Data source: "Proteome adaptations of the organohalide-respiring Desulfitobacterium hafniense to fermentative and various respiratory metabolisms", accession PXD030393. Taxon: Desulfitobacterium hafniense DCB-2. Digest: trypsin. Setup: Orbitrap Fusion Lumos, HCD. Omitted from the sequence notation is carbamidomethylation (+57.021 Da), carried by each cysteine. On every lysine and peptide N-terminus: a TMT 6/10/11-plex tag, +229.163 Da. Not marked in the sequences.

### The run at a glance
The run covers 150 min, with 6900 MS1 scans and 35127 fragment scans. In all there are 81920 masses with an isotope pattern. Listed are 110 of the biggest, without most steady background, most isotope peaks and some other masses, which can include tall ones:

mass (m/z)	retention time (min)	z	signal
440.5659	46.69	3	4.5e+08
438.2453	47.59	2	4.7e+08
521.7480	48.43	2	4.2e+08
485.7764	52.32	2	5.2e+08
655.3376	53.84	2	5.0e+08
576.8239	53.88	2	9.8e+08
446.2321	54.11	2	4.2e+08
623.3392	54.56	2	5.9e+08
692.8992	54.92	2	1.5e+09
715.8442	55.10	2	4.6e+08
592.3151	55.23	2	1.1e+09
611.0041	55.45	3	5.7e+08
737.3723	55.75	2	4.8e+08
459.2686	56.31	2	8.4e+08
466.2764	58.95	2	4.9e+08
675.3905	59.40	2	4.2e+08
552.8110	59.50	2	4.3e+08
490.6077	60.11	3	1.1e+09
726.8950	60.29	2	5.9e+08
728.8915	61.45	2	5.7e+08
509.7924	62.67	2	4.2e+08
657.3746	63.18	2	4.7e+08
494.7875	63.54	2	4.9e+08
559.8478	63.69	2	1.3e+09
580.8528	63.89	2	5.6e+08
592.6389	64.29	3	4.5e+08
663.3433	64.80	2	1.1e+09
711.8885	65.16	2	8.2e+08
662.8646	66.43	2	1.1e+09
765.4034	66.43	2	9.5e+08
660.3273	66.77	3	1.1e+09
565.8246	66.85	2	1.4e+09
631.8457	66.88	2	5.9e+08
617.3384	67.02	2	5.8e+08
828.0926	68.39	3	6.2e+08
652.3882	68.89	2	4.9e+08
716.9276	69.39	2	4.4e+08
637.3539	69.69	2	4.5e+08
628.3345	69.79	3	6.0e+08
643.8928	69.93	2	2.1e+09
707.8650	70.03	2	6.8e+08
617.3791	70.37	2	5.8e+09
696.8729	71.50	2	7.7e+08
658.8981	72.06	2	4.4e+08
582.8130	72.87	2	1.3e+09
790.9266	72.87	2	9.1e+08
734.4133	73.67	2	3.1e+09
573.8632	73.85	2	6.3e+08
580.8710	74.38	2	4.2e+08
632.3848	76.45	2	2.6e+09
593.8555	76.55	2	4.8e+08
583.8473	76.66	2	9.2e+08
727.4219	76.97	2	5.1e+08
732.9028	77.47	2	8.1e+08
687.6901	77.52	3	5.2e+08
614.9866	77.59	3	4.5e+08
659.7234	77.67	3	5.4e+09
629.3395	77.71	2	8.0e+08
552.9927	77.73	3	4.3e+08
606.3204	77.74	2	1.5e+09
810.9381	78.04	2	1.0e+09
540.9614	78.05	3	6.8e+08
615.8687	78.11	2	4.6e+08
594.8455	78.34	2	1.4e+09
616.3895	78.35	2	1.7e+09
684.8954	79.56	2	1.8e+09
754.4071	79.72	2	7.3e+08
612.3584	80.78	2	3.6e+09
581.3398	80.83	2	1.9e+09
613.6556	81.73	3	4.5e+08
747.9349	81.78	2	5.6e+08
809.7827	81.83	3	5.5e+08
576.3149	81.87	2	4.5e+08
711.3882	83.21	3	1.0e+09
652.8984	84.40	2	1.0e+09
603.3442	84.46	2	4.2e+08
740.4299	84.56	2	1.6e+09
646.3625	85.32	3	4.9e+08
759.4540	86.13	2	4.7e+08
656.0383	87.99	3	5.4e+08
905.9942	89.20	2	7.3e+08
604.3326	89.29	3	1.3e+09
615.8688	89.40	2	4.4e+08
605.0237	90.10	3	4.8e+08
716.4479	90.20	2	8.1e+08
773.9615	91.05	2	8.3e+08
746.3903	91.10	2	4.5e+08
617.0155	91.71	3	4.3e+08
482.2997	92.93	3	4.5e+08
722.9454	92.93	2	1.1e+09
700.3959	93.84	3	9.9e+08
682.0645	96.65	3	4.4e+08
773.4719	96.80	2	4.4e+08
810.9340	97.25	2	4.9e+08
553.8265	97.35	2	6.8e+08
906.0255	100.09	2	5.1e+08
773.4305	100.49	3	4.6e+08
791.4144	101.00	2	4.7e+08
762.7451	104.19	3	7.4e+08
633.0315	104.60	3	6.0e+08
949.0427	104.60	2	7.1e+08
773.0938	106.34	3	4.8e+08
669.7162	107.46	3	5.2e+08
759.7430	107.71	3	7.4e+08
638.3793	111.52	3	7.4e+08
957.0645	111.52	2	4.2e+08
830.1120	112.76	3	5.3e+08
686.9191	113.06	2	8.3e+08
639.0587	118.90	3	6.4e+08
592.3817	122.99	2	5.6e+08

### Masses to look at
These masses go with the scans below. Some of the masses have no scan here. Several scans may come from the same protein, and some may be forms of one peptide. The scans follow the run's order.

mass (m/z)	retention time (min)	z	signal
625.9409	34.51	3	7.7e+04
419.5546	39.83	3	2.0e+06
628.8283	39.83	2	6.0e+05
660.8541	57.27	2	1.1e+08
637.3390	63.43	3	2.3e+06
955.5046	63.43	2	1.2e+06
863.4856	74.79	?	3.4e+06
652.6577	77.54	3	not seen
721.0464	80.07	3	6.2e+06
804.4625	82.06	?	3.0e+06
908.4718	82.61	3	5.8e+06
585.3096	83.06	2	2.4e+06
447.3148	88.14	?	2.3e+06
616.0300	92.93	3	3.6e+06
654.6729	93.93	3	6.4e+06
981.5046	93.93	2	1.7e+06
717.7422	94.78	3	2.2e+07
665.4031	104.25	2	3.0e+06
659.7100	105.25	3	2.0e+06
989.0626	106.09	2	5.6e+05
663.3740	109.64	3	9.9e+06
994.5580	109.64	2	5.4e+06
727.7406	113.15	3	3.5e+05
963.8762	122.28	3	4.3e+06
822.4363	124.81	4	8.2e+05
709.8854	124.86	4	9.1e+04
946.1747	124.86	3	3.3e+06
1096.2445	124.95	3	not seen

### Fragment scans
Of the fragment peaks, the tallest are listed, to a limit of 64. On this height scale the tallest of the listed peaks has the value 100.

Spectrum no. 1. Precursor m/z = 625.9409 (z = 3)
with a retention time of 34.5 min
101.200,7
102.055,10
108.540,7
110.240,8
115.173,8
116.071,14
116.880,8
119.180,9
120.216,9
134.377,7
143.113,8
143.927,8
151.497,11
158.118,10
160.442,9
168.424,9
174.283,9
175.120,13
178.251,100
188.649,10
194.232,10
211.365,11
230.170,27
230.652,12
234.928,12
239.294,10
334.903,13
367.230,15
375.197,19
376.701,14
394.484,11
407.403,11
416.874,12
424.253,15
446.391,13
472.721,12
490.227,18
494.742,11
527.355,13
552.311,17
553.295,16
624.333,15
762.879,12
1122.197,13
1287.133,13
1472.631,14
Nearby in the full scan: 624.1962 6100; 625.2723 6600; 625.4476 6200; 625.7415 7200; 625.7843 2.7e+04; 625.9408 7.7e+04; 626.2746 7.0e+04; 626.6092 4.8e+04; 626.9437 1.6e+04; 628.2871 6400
Fragment assignments: 175.12 y1 | 375.20 y3 | 490.23 y4 | 367.23 b1 | 424.25 b2 | 552.31 b3 | 376.70 b5++ | 102.06 imm. E | 230.17 whole tag
Putative IDs:
#1 HGQAEENM[+15.9949]EN[+0.9840]DAER - 0.70
#2 HGQAEEN[+0.9840]M[+15.9949]ENDAER - 0.10
#3 HGQ[+0.9840]AEENM[+15.9949]ENDAER - 0.10

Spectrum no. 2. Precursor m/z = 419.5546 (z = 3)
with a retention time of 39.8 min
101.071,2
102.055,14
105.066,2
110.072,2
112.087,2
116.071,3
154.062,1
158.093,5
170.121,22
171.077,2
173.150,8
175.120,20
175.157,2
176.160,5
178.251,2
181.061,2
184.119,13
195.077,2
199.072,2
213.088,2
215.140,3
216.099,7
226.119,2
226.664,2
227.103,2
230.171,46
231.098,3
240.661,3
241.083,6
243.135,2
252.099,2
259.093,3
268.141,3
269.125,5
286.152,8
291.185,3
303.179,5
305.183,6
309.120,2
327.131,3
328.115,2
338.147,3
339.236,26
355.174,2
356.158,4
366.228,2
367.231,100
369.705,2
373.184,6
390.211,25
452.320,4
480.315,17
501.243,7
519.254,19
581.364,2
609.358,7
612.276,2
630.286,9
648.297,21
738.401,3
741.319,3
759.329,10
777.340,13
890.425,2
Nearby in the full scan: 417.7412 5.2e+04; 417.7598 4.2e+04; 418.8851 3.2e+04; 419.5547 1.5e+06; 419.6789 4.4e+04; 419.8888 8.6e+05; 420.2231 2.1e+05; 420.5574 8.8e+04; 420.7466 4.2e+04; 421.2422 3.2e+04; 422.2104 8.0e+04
Fragment assignments: 175.12 y1 | 303.18 y2 | 390.21 y3 | 519.25 y4 | 648.30 y5 | 777.34 y6 | 890.43 y7 | 367.23 b1 | 184.12 b1++ | 480.32 b2 | 240.66 b2++ | 609.36 b3 | 305.18 b3++ | 738.40 b4 | 369.71 b4++ | 158.09 y1-NH3 | 286.15 y2-NH3 | 373.18 y3-NH3 | 501.24 y4-H2O | 630.29 y5-H2O | 759.33 y6-H2O | 339.24 a1 | 452.32 a2 | 581.36 a3 | 215.14 int(LE-CO) | 216.10 int(SQ) | 231.10 int(EE-CO) | 241.08 int(EE-H2O) | 243.14 int(LE) | 259.09 int(EE) | 101.07 imm. Q | 102.06 imm. E | 110.07 imm. H | 112.09 imm. R-NH3 | 230.17 whole tag
Putative IDs:
#1 HLEEESQR - 0.99

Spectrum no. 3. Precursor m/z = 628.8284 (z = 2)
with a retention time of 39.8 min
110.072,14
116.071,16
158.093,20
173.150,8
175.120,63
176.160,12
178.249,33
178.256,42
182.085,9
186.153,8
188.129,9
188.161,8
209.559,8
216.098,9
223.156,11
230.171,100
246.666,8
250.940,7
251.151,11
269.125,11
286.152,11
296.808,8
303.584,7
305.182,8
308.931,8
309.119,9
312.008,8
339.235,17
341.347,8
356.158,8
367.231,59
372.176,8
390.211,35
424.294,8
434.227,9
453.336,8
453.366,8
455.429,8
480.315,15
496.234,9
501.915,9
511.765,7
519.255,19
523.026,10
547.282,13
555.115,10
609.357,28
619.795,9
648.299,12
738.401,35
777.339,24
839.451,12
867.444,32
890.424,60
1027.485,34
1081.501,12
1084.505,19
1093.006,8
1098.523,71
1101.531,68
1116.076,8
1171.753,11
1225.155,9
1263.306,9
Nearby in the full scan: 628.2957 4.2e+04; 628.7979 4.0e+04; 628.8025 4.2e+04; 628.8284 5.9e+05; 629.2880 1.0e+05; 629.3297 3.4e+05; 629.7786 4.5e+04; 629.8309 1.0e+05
The same neutral mass as scan 2, in a different charge state and at about the same time. Shared peaks include that scan's b3, b4, y1, y3, y4, y5, y6 and y7.
Fragment assignments: 175.12 y1 | 390.21 y3 | 519.26 y4 | 648.30 y5 | 777.34 y6 | 890.42 y7 | 367.23 b1 | 480.32 b2 | 609.36 b3 | 738.40 b4 | 867.44 b5 | 434.23 b5++ | 158.09 y1-NH3 | 286.15 y2-NH3 | 339.24 a1 | 839.45 a5 | 372.18 int(LEE) | 110.07 imm. H | 230.17 whole tag
Putative IDs:
#1 HLEEESQR - 0.99

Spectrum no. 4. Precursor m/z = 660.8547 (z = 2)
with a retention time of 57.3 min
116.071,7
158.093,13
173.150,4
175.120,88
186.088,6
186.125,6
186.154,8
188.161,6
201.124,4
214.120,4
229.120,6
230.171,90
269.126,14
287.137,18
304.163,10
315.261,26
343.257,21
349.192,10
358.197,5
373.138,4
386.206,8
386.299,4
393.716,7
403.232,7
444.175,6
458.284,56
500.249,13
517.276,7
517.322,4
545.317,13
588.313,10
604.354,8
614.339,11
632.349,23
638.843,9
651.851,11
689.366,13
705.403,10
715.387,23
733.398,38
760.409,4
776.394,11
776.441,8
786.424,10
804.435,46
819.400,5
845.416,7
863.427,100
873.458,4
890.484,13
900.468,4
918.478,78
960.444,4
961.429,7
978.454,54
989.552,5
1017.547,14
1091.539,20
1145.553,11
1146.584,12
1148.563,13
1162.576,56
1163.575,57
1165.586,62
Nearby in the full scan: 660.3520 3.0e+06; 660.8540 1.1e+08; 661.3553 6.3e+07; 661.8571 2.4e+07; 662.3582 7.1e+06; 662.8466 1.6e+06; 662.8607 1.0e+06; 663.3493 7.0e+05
Fragment assignments: 175.12 y1 | 304.16 y2 | 403.23 y3 | 517.28 y4 | 588.31 y5 | 689.37 y6 | 776.39 y7 | 863.43 y8 | 978.45 y9 | 343.26 b1 | 458.28 b2 | 545.32 b3 | 632.35 b4 | 733.40 b5 | 804.44 b6 | 918.48 b7 | 1017.55 b8 | 1146.58 b9 | 158.09 y1-NH3 | 287.14 y2-NH3 | 386.21 y3-NH3 | 500.25 y4-NH3 | 845.42 y8-H2O | 960.44 y9-H2O | 961.43 y9-NH3 | 614.34 b4-H2O | 715.39 b5-H2O | 786.42 b6-H2O | 900.47 b7-H2O | 315.26 a1 | 517.32 a3 | 604.35 a4 | 705.40 a5 | 776.44 a6 | 890.48 a7 | 989.55 a8 | 651.85 p-H2O++ | 186.09 int(AN) | 186.13 int(NV-CO) | 201.12 int(VE-CO) | 214.12 int(NV) | 229.12 int(VE) | 230.17 whole tag
Putative IDs:
#1 IDSSTANVER - 0.99

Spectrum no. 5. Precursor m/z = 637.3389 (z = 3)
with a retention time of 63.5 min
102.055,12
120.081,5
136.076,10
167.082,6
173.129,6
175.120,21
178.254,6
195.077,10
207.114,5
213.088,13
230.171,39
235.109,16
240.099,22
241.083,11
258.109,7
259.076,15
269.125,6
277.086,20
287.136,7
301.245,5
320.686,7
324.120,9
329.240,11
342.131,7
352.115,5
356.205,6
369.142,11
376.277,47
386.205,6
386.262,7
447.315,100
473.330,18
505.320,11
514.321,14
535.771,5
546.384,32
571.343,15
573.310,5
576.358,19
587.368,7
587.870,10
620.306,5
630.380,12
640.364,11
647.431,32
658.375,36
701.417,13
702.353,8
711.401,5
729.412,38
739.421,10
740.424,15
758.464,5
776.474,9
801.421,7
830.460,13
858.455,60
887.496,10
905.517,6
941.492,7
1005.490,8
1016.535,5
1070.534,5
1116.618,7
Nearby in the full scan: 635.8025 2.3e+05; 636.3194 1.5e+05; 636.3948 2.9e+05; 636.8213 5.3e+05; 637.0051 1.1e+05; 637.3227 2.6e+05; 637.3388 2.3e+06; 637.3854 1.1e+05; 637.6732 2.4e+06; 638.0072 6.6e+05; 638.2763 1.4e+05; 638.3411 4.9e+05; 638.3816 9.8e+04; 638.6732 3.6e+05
Fragment assignments: 376.28 y1 | 447.32 y2 | 546.38 y3 | 647.43 y4 | 776.47 y5 | 905.52 y6 | 329.24 b1 | 386.26 b2 | 514.32 b3 | 571.34 b4 | 658.38 b5 | 729.41 b6 | 858.46 b7 | 1005.49 b8 | 758.46 y5-H2O | 640.36 b5-H2O | 711.40 b6-H2O | 941.49 b8-CH4SO | 1070.53 b9-CH4SO | 301.25 a1 | 630.38 a5 | 701.42 a6 | 830.46 a7 | 259.08 int(EM[+15.9949]-H2O) | 277.09 int(EM[+15.9949]) | 102.06 imm. E | 230.17 whole tag
Putative IDs:
#1 VGQGSAEM[+15.9949]Q[+0.9840]ETVAK - 0.99

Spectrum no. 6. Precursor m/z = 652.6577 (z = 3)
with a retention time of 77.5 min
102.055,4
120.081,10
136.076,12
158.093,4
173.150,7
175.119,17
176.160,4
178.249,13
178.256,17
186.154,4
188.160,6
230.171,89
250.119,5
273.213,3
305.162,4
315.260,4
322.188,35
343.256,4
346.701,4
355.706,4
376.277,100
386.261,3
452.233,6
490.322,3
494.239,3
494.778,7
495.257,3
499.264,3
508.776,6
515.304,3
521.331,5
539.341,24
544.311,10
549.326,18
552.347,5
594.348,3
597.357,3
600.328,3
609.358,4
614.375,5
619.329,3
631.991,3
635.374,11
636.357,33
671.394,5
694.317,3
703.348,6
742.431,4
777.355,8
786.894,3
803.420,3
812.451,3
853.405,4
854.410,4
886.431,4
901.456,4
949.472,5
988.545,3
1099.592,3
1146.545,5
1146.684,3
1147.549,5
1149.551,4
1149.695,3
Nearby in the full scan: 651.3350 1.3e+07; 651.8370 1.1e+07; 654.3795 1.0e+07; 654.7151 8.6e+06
Fragment assignments: 175.12 y1 | 322.19 y2 | 494.24 y4 | 694.32 y6 | 343.26 b1 | 452.23 b5++ | 508.78 b6++ | 158.09 y1-NH3 | 305.16 y2-NH3 | 777.36 y7-CH4SO | 597.36 b3-NH3 | 886.43 b5-NH3 | 315.26 a1 | 102.06 imm. E | 120.08 imm. F | 230.17 whole tag
Putative IDs:
#1 LRDECLVM[+15.9949]AEGDFR - 0.99

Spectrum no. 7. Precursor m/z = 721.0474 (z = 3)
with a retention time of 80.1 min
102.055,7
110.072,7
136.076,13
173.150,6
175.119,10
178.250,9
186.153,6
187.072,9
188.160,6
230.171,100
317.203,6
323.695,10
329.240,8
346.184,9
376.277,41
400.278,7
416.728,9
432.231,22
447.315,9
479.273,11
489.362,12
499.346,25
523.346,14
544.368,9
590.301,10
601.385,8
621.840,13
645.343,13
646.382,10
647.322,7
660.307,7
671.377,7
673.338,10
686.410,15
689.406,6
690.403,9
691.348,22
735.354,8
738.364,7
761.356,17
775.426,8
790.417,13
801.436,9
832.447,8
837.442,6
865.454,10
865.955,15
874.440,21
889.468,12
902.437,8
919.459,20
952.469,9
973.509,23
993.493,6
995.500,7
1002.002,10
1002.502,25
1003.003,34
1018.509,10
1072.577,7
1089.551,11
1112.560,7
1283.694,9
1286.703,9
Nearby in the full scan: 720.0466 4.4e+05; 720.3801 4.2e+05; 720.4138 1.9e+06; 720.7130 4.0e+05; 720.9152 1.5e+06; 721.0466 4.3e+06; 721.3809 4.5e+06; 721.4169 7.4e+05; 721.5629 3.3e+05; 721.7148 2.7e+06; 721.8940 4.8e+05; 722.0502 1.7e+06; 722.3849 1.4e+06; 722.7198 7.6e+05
Fragment assignments: 376.28 y1 | 523.35 y2 | 686.41 y3 | 801.44 y4 | 479.27 y5++ | 621.84 y8++ | 865.45 y13++ | 317.20 b1 | 432.23 b2 | 590.30 b4 | 691.35 b5 | 790.42 b6 | 919.46 b7 | 738.36 b12++ | 1112.56 y7-NH3 | 673.34 b5-H2O | 102.06 imm. E | 136.08 imm. Y | 230.17 whole tag | 865.96 y13++ isotope
Putative IDs:
#1 SDGTTVELGDRDYFK - 0.99

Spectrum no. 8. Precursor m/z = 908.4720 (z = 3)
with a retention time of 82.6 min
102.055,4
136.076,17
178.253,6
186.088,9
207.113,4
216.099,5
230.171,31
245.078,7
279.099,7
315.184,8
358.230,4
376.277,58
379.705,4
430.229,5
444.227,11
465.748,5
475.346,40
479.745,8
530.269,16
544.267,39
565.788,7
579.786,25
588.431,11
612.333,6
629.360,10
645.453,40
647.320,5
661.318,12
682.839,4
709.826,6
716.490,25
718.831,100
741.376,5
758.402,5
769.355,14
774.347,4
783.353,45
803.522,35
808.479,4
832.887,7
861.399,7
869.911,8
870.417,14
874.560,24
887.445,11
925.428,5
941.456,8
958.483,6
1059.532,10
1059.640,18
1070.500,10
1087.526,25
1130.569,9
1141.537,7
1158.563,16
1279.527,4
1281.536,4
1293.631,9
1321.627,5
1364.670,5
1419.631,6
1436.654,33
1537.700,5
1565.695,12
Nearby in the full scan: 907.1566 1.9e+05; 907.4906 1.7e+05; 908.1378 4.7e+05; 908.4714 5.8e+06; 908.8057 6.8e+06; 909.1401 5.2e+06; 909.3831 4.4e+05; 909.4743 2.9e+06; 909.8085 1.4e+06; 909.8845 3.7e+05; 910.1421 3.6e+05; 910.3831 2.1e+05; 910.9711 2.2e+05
Fragment assignments: 376.28 y1 | 475.35 y2 | 588.43 y3 | 645.45 y4 | 716.49 y5 | 803.52 y6 | 874.56 y7 | 1059.64 y9 | 358.23 b1 | 629.36 b3 | 315.18 b3++ | 758.40 b4 | 379.71 b4++ | 887.45 b5 | 444.23 b5++ | 958.48 b6 | 479.75 b6++ | 1087.53 b7 | 544.27 b7++ | 1158.56 b8 | 579.79 b8++ | 1321.63 b9 | 661.32 b9++ | 1436.65 b10 | 718.83 b10++ | 1565.70 b11 | 783.35 b11++ | 832.89 b12++ | 861.40 b13++ | 925.43 b14++ | 612.33 b3-NH3 | 741.38 b4-NH3 | 870.42 b5-NH3 | 941.46 b6-NH3 | 1070.50 b7-NH3 | 1141.54 b8-NH3 | 1419.63 b10-NH3 | 709.83 b10-H2O++ | 774.35 b11-H2O++ | 1059.53 a7 | 1130.57 a8 | 1293.63 a9 | 1537.70 a11 | 186.09 int(GQ) | 216.10 int(SAG) | 245.08 int(DE) | 279.10 int(YD) | 102.06 imm. E | 136.08 imm. Y | 230.17 whole tag
Putative IDs:
#1 QRDEEAEAYDEVGQASAGLVK - 0.99

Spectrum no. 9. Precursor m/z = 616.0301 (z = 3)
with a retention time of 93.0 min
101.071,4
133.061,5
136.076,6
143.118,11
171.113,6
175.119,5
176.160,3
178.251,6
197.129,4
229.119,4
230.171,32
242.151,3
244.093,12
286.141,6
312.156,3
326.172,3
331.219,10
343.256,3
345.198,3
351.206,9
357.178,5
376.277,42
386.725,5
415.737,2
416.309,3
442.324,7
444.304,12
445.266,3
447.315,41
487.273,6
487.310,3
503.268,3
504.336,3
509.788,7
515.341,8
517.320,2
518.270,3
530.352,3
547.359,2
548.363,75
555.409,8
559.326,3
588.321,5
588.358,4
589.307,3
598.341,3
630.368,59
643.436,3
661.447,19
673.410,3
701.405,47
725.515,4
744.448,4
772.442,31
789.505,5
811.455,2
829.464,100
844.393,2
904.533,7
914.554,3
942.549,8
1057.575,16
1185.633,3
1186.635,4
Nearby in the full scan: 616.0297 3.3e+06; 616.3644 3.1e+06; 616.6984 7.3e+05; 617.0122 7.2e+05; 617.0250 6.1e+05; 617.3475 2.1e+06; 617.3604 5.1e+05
Fragment assignments: 376.28 y1 | 447.32 y2 | 548.36 y3 | 661.45 y4 | 789.51 y5 | 904.53 y6 | 331.22 b1 | 444.30 b2 | 515.34 b3 | 630.37 b4 | 701.41 b5 | 772.44 b6 | 829.46 b7 | 942.55 b8 | 1057.58 b9 | 1185.63 b10 | 530.35 y3-H2O | 643.44 y4-H2O | 811.46 b7-H2O | 416.31 a2 | 673.41 a5 | 744.45 a6 | 914.55 a8 | 143.12 int(GI-CO) | 171.11 int(GI) | 229.12 int(ID) | 242.15 int(QL) | 244.09 int(DQ) | 286.14 int(GID) | 357.18 int(IDQ) | 101.07 imm. Q | 230.17 whole tag | 1186.64 b10 isotope
Putative IDs:
#1 TIADAAGIDQLTAK - 0.99

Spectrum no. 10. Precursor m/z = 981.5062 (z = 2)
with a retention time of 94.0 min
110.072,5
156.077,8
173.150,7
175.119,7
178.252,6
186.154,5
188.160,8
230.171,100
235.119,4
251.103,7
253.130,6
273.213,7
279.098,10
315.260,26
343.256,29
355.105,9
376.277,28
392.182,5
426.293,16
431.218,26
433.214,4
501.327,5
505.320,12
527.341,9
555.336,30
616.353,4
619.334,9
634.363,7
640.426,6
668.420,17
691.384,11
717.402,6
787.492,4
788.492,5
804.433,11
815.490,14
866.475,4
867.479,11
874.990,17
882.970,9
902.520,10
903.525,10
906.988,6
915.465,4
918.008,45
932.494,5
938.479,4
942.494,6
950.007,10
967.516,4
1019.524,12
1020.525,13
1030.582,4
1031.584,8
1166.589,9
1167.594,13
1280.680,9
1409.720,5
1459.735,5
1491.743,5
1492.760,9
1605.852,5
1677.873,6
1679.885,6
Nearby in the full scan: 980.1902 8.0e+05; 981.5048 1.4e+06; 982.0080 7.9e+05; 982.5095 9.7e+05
Fragment assignments: 376.28 y1 | 505.32 y2 | 634.36 y3 | 343.26 b1 | 619.33 b3 | 616.35 y3-H2O | 717.40 y4-CH4SO | 804.43 y5-CH4SO | 932.49 y6-CH4SO | 1019.52 y7-CH4SO | 1166.59 y8-CH4SO | 426.29 b2-CH4SO | 555.34 b3-CH4SO | 668.42 b4-CH4SO | 815.49 b5-CH4SO | 902.52 b6-CH4SO | 1030.58 b7-CH4SO | 315.26 a1 | 230.17 whole tag | 903.53 b6-CH4SO isotope | 1020.53 y7-CH4SO isotope | 1167.59 y8-CH4SO isotope
Putative IDs:
#1 LM[+15.9949]ELFSQSM[+15.9949]EEK - 0.90

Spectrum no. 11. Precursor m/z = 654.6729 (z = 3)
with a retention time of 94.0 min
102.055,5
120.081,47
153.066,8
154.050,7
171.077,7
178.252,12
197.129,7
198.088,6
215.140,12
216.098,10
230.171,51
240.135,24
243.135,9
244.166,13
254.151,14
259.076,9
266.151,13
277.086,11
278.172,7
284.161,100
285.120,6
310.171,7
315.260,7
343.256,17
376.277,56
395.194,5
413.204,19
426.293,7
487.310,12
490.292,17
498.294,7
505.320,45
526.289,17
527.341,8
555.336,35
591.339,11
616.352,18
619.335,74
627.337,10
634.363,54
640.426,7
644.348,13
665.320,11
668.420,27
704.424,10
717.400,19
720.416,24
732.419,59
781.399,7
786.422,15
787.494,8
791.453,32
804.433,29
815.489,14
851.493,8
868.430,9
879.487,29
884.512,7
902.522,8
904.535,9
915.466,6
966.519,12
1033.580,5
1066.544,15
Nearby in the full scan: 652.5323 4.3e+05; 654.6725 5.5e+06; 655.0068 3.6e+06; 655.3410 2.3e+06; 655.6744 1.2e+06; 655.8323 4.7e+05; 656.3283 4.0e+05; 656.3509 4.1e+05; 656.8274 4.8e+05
The same neutral mass as scan 10, at another charge and at about the same time. Shared peaks include that scan's b1, b3, y1, y2 and y3.
Fragment assignments: 376.28 y1 | 505.32 y2 | 634.36 y3 | 781.40 y4 | 868.43 y5 | 343.26 b1 | 490.29 b2 | 619.34 b3 | 732.42 b4 | 879.49 b5 | 966.52 b6 | 487.31 y2-H2O | 616.35 y3-H2O | 717.40 y4-CH4SO | 804.43 y5-CH4SO | 426.29 b2-CH4SO | 555.34 b3-CH4SO | 668.42 b4-CH4SO | 815.49 b5-CH4SO | 902.52 b6-CH4SO | 315.26 a1 | 591.34 a3 | 704.42 a4 | 851.49 a5 | 102.06 imm. E | 120.08 imm. F | 230.17 whole tag
Putative IDs:
#1 LM[+15.9949]ELFSQSM[+15.9949]EEK - 0.99

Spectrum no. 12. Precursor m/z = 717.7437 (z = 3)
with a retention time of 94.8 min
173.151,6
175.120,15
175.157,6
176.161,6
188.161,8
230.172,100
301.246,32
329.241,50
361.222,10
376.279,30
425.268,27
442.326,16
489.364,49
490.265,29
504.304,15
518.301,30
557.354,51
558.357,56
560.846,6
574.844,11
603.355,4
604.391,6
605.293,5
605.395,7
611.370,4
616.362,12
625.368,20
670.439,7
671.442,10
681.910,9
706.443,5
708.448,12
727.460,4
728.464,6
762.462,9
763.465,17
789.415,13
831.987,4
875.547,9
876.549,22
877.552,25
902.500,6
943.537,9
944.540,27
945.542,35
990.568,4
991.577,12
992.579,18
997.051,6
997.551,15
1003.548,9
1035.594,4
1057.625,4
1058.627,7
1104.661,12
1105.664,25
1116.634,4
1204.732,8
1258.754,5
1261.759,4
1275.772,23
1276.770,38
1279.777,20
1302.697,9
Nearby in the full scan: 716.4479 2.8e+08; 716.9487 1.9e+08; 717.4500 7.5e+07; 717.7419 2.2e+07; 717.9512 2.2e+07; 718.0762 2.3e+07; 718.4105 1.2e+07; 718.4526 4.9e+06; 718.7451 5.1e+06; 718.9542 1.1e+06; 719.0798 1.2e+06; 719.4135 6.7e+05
Fragment assignments: 175.12 y1 | 361.22 y3 | 490.27 y4 | 605.29 y5 | 789.42 y7 | 902.50 y8 | 1003.55 y9 | 1116.63 y10 | 1302.70 y12 | 425.27 b3++ | 1035.59 b5 | 518.30 b5++ | 574.84 b6++ | 625.37 b7++ | 681.91 b8++ | 616.36 b7-H2O++ | 230.17 whole tag
Putative IDs:
#1 FKDGEITIAIDESVR - 0.99
Probably mixed in: VIDLGTDIK (2+, m/z 716.45): 376.28 y1 | 442.33 b2 | 489.36 y2 | 557.35 b3 | 604.39 y3 | 670.44 b4 | 727.46 b5 | 762.46 y5 | 875.55 y6 | 943.54 b7 | 990.57 y7

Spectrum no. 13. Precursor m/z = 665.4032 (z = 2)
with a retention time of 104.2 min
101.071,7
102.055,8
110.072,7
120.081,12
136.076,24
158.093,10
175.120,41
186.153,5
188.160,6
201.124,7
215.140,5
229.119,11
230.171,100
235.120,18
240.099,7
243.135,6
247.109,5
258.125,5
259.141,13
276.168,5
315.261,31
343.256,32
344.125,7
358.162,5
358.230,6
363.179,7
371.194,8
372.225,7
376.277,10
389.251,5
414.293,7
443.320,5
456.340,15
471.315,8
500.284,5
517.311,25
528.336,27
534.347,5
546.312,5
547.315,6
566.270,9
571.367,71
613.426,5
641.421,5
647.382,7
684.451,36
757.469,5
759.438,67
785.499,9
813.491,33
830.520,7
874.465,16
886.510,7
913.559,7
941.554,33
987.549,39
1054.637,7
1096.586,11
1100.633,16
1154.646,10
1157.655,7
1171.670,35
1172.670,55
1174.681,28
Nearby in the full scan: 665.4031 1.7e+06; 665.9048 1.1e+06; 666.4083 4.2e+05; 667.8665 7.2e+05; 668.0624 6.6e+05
Fragment assignments: 175.12 y1 | 276.17 y2 | 389.25 y3 | 517.31 y4 | 759.44 y6 | 874.47 y7 | 987.55 y8 | 343.26 b1 | 456.34 b2 | 571.37 b3 | 684.45 b4 | 813.49 b5 | 941.55 b6 | 1054.64 b7 | 158.09 y1-NH3 | 259.14 y2-NH3 | 372.23 y3-NH3 | 500.28 y4-NH3 | 315.26 a1 | 785.50 a5 | 913.56 a6 | 201.12 int(LD-CO) | 215.14 int(LT) | 229.12 int(LD) | 243.14 int(LE) | 358.16 int(DLE) | 371.19 int(LEQ) | 101.07 imm. Q | 102.06 imm. E | 230.17 whole tag
Putative IDs:
#1 ILDLEQLTR - 0.99

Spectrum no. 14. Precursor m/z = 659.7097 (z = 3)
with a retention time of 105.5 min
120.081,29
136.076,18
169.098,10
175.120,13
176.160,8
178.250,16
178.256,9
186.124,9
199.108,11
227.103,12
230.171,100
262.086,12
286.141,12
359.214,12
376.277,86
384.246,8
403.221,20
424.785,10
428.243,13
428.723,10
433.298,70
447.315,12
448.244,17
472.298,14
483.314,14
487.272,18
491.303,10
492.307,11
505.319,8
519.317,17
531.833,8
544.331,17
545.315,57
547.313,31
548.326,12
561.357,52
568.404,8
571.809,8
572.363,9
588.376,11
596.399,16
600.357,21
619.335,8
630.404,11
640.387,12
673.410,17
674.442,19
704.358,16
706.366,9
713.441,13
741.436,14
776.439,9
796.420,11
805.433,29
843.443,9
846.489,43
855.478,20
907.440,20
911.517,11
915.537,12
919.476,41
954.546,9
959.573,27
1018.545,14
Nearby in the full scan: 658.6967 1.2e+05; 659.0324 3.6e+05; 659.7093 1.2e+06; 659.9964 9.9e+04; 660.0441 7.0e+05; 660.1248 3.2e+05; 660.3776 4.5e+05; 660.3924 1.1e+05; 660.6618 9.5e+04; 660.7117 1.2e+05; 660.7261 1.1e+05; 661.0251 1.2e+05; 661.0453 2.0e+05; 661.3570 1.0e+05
Fragment assignments: 376.28 y1 | 433.30 y2 | 561.36 y3 | 674.44 y4 | 846.49 y6 | 959.57 y7 | 545.32 b3 | 805.43 b5 | 919.48 b6 | 1018.55 b7 | 544.33 y3-NH3 | 640.39 b4-H2O | 741.44 b5-CH4SO | 855.48 b6-CH4SO | 954.55 b7-CH4SO | 286.14 int(IGD) | 230.17 whole tag
Putative IDs:
#1 VSEIM[+15.9949]NVIGDIQGK - 0.99

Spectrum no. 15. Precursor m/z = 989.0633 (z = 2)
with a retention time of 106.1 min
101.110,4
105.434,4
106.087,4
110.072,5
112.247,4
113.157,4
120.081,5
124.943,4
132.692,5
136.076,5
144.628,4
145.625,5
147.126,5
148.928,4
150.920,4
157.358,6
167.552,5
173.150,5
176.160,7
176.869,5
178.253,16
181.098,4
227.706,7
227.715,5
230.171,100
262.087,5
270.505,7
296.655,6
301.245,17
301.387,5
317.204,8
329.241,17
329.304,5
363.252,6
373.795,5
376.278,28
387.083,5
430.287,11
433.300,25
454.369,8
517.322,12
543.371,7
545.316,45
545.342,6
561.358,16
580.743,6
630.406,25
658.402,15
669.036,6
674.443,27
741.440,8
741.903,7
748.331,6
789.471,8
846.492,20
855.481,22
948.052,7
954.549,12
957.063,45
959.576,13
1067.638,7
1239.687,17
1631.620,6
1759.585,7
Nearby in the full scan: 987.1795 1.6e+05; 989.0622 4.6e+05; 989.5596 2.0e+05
Same neutral mass as scan 14, at another charge. Shared peaks include that scan's b3, y1, y2, y3, y4, y6 and y7.
Fragment assignments: 376.28 y1 | 433.30 y2 | 561.36 y3 | 674.44 y4 | 789.47 y5 | 846.49 y6 | 959.58 y7 | 329.24 b1 | 545.32 b3 | 658.40 b4 | 741.44 b5-CH4SO | 855.48 b6-CH4SO | 954.55 b7-CH4SO | 1067.64 b8-CH4SO | 1239.69 b10-CH4SO | 301.25 a1 | 517.32 a3 | 630.41 a4 | 957.06 p-CH4SO++ | 230.17 whole tag
Putative IDs:
#1 VSEIM[+15.9949]NVIGDIQGK - 0.99

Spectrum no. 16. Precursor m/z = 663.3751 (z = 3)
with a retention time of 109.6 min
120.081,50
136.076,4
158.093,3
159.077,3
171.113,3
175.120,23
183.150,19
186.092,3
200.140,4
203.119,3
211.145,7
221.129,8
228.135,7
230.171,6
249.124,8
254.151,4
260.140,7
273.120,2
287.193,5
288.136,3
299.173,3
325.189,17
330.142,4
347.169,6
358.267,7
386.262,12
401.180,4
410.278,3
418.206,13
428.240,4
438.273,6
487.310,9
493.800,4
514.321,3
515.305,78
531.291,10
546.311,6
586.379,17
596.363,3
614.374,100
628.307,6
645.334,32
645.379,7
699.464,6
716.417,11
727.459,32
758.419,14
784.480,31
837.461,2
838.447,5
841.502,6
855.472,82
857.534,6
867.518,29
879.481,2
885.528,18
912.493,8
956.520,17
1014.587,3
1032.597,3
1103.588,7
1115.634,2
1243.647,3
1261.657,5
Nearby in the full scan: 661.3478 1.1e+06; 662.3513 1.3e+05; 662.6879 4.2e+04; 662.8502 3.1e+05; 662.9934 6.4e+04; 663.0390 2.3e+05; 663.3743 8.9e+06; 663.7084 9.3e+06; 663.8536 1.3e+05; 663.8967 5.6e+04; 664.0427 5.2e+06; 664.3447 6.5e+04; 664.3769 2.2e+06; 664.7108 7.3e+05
Fragment assignments: 175.12 y1 | 347.17 y3 | 418.21 y4 | 531.29 y5 | 645.33 y6 | 758.42 y7 | 855.47 y8 | 428.24 y8++ | 956.52 y9 | 1103.59 y10 | 1261.66 y12 | 287.19 b1 | 386.26 b2 | 515.31 b3 | 614.37 b4 | 727.46 b5 | 784.48 b6 | 885.53 b7 | 1032.60 b8 | 158.09 y1-NH3 | 273.12 y2-NH3 | 330.14 y3-NH3 | 401.18 y4-NH3 | 628.31 y6-NH3 | 837.46 y8-H2O | 838.45 y8-NH3 | 1243.65 y12-H2O | 596.36 b4-H2O | 867.52 b7-H2O | 1014.59 b8-H2O | 1115.63 b9-H2O | 358.27 a2 | 487.31 a3 | 586.38 a4 | 699.46 a5 | 857.53 a7 | 159.08 int(GT) | 171.11 int(IG) | 183.15 int(PI-CO) | 200.14 int(IN-CO) | 211.15 int(PI) | 221.13 int(TF-CO) | 228.14 int(IN) | 249.12 int(TF) | 299.17 int(NLA) | 325.19 int(PIN) | 438.27 int(PINL) | 120.08 imm. F | 230.17 whole tag
Putative IDs:
#1 GVEVIGTFTPINLAGDR - 0.99

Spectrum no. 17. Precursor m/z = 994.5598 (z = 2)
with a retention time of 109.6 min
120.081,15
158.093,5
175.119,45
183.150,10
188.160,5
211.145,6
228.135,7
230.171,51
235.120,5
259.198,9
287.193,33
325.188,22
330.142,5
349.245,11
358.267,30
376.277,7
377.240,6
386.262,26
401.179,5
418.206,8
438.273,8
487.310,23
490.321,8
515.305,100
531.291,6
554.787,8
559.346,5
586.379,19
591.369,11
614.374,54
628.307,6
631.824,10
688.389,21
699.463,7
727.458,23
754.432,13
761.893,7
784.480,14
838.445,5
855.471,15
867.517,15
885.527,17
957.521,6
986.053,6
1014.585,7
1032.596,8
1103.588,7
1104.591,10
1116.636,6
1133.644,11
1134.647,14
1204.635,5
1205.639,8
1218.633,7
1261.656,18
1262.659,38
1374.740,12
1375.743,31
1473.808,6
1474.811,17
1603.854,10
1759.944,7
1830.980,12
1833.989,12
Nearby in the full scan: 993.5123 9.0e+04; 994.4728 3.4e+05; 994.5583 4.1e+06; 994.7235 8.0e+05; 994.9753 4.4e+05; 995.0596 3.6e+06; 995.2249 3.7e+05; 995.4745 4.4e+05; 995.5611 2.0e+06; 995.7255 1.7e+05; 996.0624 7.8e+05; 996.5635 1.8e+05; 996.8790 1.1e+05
The same neutral mass as scan 16, in a different charge state and at about the same time. The peaks in common include that scan's b7, b8, y1, y4, y5, y8, y10 and y12.
Fragment assignments: 175.12 y1 | 418.21 y4 | 531.29 y5 | 855.47 y8 | 1103.59 y10 | 1204.64 y11 | 1261.66 y12 | 1374.74 y13 | 1473.81 y14 | 287.19 b1 | 386.26 b2 | 515.31 b3 | 614.37 b4 | 727.46 b5 | 784.48 b6 | 885.53 b7 | 1032.60 b8 | 1133.64 b9 | 158.09 y1-NH3 | 330.14 y3-NH3 | 401.18 y4-NH3 | 628.31 y6-NH3 | 838.45 y8-NH3 | 867.52 b7-H2O | 1014.59 b8-H2O | 259.20 a1 | 358.27 a2 | 487.31 a3 | 586.38 a4 | 699.46 a5 | 986.05 p-NH3++ | 183.15 int(PI-CO) | 211.15 int(PI) | 228.14 int(IN) | 325.19 int(PIN) | 438.27 int(PINL) | 120.08 imm. F | 230.17 whole tag | 1134.65 b9 isotope
Putative IDs:
#1 GVEVIGTFTPINLAGDR - 0.99

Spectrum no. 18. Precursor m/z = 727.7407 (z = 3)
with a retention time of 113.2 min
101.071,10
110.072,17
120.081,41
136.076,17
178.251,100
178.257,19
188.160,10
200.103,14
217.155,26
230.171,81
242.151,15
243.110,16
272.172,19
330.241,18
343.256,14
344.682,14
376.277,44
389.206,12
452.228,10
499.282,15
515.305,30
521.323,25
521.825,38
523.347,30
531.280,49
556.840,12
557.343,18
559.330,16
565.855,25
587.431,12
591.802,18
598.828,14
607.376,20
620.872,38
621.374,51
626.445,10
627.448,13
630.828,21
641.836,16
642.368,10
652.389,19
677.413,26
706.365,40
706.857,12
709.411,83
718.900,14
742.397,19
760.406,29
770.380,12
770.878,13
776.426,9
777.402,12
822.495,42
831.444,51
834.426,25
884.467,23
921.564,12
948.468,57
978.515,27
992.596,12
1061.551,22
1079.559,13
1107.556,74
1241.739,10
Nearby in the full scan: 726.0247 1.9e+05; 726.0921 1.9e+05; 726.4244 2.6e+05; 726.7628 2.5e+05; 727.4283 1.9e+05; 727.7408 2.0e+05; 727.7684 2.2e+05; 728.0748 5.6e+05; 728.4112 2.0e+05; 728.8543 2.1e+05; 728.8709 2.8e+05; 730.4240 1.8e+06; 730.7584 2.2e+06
Fragment assignments: 376.28 y1 | 523.35 y2 | 652.39 y3 | 709.41 y4 | 822.50 y5 | 921.56 y6 | 992.60 y7 | 343.26 b1 | 559.33 b3 | 706.37 b4 | 777.40 b5 | 834.43 b6 | 948.47 b7 | 1061.55 b8 | 642.37 b4-CH4SO | 884.47 b7-CH4SO | 243.11 int(AGN) | 101.07 imm. Q | 120.08 imm. F | 230.17 whole tag
Putative IDs:
#1 LSEM[+15.9949]AGNLQAVIGEFK - 0.99

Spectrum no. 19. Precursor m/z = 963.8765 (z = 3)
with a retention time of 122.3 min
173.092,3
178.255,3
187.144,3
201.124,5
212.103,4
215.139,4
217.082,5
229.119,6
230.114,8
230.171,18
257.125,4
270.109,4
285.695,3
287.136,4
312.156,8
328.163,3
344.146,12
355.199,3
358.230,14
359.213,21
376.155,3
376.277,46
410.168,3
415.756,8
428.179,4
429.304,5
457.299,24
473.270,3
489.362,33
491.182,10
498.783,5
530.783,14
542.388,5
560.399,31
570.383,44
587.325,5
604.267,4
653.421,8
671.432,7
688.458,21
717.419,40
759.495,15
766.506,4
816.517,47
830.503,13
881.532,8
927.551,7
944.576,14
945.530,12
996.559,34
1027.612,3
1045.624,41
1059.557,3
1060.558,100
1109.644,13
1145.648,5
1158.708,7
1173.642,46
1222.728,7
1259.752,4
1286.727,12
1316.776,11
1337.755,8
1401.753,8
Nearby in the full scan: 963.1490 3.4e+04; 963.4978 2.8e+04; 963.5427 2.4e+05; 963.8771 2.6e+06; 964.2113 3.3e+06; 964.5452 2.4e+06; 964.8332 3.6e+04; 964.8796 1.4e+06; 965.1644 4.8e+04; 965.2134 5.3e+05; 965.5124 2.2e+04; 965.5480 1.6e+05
Fragment assignments: 376.28 y1 | 489.36 y2 | 560.40 y3 | 688.46 y4 | 759.50 y5 | 816.52 y6 | 944.58 y7 | 1045.62 y8 | 1158.71 y9 | 1259.75 y10 | 1316.78 y11 | 358.23 b1 | 457.30 b2 | 570.38 b3 | 717.42 b4 | 830.50 b5 | 945.53 b6 | 1060.56 b7 | 1173.64 b8 | 1286.73 b9 | 1401.75 b10 | 671.43 y4-NH3 | 927.55 y7-NH3 | 1027.61 y8-H2O | 653.42 b4-CH4SO | 766.51 b5-CH4SO | 881.53 b6-CH4SO | 996.56 b7-CH4SO | 1109.64 b8-CH4SO | 1222.73 b9-CH4SO | 1337.76 b10-CH4SO | 429.30 a2 | 542.39 a3 | 1145.65 a8 | 173.09 int(TA) | 187.14 int(TI-CO) | 201.12 int(ID-CO) | 212.10 int(TQ-H2O) | 215.14 int(TI) | 217.08 int(DT) | 229.12 int(ID) | 230.11 int(TQ) | 257.13 int(QGA) | 287.14 int(TQG) | 328.16 int(GAQA) | 344.15 int(IDD) | 376.16 int(M[+15.9949]ID) | 491.18 int(M[+15.9949]IDD) | 230.17 whole tag
Putative IDs:
#1 QVIM[+15.9949]IDDIIDTAGTITQGAQALK - 0.99

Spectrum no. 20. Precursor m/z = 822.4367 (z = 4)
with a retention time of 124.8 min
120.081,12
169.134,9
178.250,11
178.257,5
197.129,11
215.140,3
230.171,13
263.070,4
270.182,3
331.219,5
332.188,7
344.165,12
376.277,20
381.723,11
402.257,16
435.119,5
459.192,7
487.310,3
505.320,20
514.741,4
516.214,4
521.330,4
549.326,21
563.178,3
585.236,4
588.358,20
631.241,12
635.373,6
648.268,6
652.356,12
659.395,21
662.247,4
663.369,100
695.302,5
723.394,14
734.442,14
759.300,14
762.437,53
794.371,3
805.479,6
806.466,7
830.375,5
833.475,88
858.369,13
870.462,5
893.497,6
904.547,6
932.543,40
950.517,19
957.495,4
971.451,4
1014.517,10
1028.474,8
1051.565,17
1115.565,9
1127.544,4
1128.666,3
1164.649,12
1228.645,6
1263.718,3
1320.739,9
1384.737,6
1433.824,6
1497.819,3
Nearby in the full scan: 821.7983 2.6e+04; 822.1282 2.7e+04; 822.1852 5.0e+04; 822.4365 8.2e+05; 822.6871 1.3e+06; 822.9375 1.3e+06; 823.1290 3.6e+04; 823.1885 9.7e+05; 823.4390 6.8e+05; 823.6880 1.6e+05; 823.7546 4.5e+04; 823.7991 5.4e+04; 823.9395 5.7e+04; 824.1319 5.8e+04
Fragment assignments: 376.28 y1 | 505.32 y2 | 652.36 y3 | 723.39 y4 | 870.46 y5 | 957.50 y6 | 1014.52 y7 | 1115.57 y8 | 1228.65 y9 | 1384.74 y11 | 1497.82 y12 | 331.22 b1 | 402.26 b2 | 549.33 b3 | 663.37 b4 | 762.44 b5 | 833.48 b6 | 932.54 b7 | 1128.67 b9 | 487.31 y2-H2O | 588.36 y3-CH4SO | 659.40 y4-CH4SO | 806.47 y5-CH4SO | 893.50 y6-CH4SO | 950.52 y7-CH4SO | 1051.57 y8-CH4SO | 1164.65 y9-CH4SO | 1263.72 y10-CH4SO | 1320.74 y11-CH4SO | 1433.82 y12-CH4SO | 521.33 a3 | 635.37 a4 | 734.44 a5 | 805.48 a6 | 904.55 a7 | 169.13 int(VP-CO) | 197.13 int(VP) | 215.14 int(LT) | 263.07 int(M[+15.9949]D) | 270.18 int(VAV) | 344.17 int(PVM[+15.9949]) | 435.12 int(M[+15.9949]DGD) | 459.19 int(PVM[+15.9949]D) | 516.21 int(PVM[+15.9949]DG) | 631.24 int(PVM[+15.9949]DGD) | 120.08 imm. F | 230.17 whole tag
Putative IDs:
#1 TAFNVAVPVM[+15.9949]DGDQVLGVLTGSFAM[+15.9949]EK - 0.99

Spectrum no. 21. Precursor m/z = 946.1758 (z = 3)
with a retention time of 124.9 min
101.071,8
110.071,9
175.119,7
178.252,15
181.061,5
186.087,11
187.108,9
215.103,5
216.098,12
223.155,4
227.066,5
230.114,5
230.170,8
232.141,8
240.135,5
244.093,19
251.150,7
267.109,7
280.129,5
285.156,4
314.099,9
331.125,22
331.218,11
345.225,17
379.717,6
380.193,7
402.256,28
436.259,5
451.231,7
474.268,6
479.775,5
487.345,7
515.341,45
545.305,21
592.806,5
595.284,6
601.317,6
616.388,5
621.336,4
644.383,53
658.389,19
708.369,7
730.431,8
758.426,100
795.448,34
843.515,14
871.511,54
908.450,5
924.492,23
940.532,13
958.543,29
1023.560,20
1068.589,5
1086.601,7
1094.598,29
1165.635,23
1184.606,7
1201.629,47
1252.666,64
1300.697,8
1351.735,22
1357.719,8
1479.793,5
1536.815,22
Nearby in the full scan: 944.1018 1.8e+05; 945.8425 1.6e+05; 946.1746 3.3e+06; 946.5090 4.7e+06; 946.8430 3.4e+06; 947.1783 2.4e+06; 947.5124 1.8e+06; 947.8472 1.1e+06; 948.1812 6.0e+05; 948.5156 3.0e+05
Fragment assignments: 175.12 y1 | 232.14 y2 | 345.23 y3 | 474.27 y4 | 545.31 y5 | 658.39 y6 | 795.45 y7 | 924.49 y8 | 1023.56 y9 | 1094.60 y10 | 1165.64 y11 | 1252.67 y12 | 1351.74 y13 | 1479.79 y14 | 1536.82 y15 | 331.22 b1 | 402.26 b2 | 515.34 b3 | 644.38 b4 | 758.43 b5 | 871.51 b6 | 958.54 b7 | 1086.60 b8 | 1201.63 b9 | 1300.70 b10 | 1357.72 b11 | 940.53 b7-H2O | 1068.59 b8-H2O | 1184.61 b9-NH3 | 487.35 a3 | 616.39 a4 | 730.43 a5 | 843.52 a6 | 186.09 int(GQ) | 187.11 int(VS) | 215.10 int(DV) | 216.10 int(SQ) | 223.16 int(HL-CO) | 230.11 int(SAA) | 244.09 int(EN) | 251.15 int(HL) | 267.11 int(EH) | 285.16 int(VGQ) | 331.13 int(SQD) | 380.19 int(EHL) | 451.23 int(EHLA) | 101.07 imm. Q | 110.07 imm. H | 230.17 whole tag
Putative IDs:
#1 TAIENLSQDVGQVSAAVEHLAEIGR - 0.99

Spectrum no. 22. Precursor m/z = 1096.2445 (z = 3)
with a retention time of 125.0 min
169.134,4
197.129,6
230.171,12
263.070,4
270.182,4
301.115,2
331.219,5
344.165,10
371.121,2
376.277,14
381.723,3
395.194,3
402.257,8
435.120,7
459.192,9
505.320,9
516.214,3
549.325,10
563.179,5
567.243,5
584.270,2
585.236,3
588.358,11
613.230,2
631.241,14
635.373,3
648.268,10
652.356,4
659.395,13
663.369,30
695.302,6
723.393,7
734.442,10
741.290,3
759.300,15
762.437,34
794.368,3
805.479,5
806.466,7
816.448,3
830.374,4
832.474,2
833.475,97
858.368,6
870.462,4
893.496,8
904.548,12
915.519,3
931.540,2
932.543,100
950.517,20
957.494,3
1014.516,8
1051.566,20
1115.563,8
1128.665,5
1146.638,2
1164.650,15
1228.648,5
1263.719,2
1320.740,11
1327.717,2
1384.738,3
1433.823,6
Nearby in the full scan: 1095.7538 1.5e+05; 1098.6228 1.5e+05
Same neutral mass as scan 20, in a different charge state and at about the same time. The peaks in common include scan 20's y3, y4, y5, y6, y7, y8, y9 and y11.
Fragment assignments: 376.28 y1 | 505.32 y2 | 652.36 y3 | 723.39 y4 | 870.46 y5 | 957.49 y6 | 1014.52 y7 | 1115.56 y8 | 1228.65 y9 | 1327.72 y10 | 1384.74 y11 | 331.22 b1 | 402.26 b2 | 549.33 b3 | 663.37 b4 | 762.44 b5 | 833.48 b6 | 932.54 b7 | 1128.67 b9 | 588.36 y3-CH4SO | 659.40 y4-CH4SO | 806.47 y5-CH4SO | 893.50 y6-CH4SO | 950.52 y7-CH4SO | 1051.57 y8-CH4SO | 1164.65 y9-CH4SO | 1263.72 y10-CH4SO | 1320.74 y11-CH4SO | 1433.82 y12-CH4SO | 816.45 b6-NH3 | 915.52 b7-NH3 | 635.37 a4 | 734.44 a5 | 805.48 a6 | 904.55 a7 | 169.13 int(VP-CO) | 197.13 int(VP) | 263.07 int(M[+15.9949]D) | 270.18 int(VAV) | 301.12 int(GDQ) | 344.17 int(PVM[+15.9949]) | 435.12 int(M[+15.9949]DGD) | 459.19 int(PVM[+15.9949]D) | 516.21 int(PVM[+15.9949]DG) | 631.24 int(PVM[+15.9949]DGD) | 230.17 whole tag
Putative IDs:
#1 TAFNVAVPVM[+15.9949]DGDQVLGVLTGSFAM[+15.9949]EK - 0.99

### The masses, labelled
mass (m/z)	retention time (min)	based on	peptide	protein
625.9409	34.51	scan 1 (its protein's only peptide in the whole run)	HGQAEENM[+15.9949]EN[+0.9840]DAER (uncertain)	Phosphohistidine phosphatase, SixA (B8FS06) (rests on one peptide)
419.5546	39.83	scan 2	HLEEESQR	Methyl-accepting chemotaxis sensory transducer (B8G098)
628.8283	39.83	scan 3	HLEEESQR	Methyl-accepting chemotaxis sensory transducer (B8G098)
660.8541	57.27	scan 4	IDSSTANVER	Methyl-accepting chemotaxis sensory transducer (B8G098)
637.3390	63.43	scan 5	VGQGSAEM[+15.9949]Q[+0.9840]ETVAK	Methyl-accepting chemotaxis sensory transducer (B8G098)
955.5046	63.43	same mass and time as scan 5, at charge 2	VGQGSAEM[+15.9949]Q[+0.9840]ETVAK	Methyl-accepting chemotaxis sensory transducer (B8G098)
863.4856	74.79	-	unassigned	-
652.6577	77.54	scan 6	LRDECLVM[+15.9949]AEGDFR	Methyl-accepting chemotaxis sensory transducer (B8G098)
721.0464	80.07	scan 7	SDGTTVELGDRDYFK	Methyl-accepting chemotaxis sensory transducer (B8G098)
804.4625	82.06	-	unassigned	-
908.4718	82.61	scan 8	QRDEEAEAYDEVGQASAGLVK	Methyl-accepting chemotaxis sensory transducer (B8G098)
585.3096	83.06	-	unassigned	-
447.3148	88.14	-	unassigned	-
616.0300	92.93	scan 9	TIADAAGIDQLTAK	Putative GTP-binding protein (B8FYY1)
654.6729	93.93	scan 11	LM[+15.9949]ELFSQSM[+15.9949]EEK	Methyl-accepting chemotaxis sensory transducer (B8G098)
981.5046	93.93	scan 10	LM[+15.9949]ELFSQSM[+15.9949]EEK	Methyl-accepting chemotaxis sensory transducer (B8G098)
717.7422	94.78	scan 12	FKDGEITIAIDESVR	prs
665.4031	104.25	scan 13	ILDLEQLTR	Putative GTP-binding protein (B8FYY1)
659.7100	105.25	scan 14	VSEIM[+15.9949]NVIGDIQGK	prs
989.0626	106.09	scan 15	VSEIM[+15.9949]NVIGDIQGK	prs
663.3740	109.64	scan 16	GVEVIGTFTPINLAGDR	Methyl-accepting chemotaxis sensory transducer (B8G098)
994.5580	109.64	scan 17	GVEVIGTFTPINLAGDR	Methyl-accepting chemotaxis sensory transducer (B8G098)
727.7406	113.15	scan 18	LSEM[+15.9949]AGNLQAVIGEFK	Methyl-accepting chemotaxis sensory transducer (B8G098)
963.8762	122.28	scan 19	QVIM[+15.9949]IDDIIDTAGTITQGAQALK	prs
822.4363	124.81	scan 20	TAFNVAVPVM[+15.9949]DGDQVLGVLTGSFAM[+15.9949]EK	Methyl-accepting chemotaxis sensory transducer (B8G098)
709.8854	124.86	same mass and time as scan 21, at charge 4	TAIENLSQDVGQVSAAVEHLAEIGR	Methyl-accepting chemotaxis sensory transducer (B8G098)
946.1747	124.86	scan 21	TAIENLSQDVGQVSAAVEHLAEIGR	Methyl-accepting chemotaxis sensory transducer (B8G098)
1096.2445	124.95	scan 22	TAFNVAVPVM[+15.9949]DGDQVLGVLTGSFAM[+15.9949]EK	Methyl-accepting chemotaxis sensory transducer (B8G098)

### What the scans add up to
- Scans 2, 3, 4, 5, 6, 7, 8, 10, 11, 16, 17, 18, 20, 21 and 22: 11 peptides of Methyl-accepting chemotaxis sensory transducer (Dhaf_3136, B8G098). These scans cover residues 115-129, 151-177, 237-248, 260-276, 329-363, 423-430, 438-447, 473-486, 594-618 and 662-677 of its 678 residues.
- Scans 9 and 13: 2 peptides of Putative GTP-binding protein (Dhaf_4738, B8FYY1). These scans cover residues 148-156 and 236-249 of its 409 residues.
- Scans 12, 14, 15 and 19: 3 peptides of Ribose-phosphate pyrophosphokinase (prs, B8FY56). These scans cover residues 37-51 and 201-237 of its 313 residues.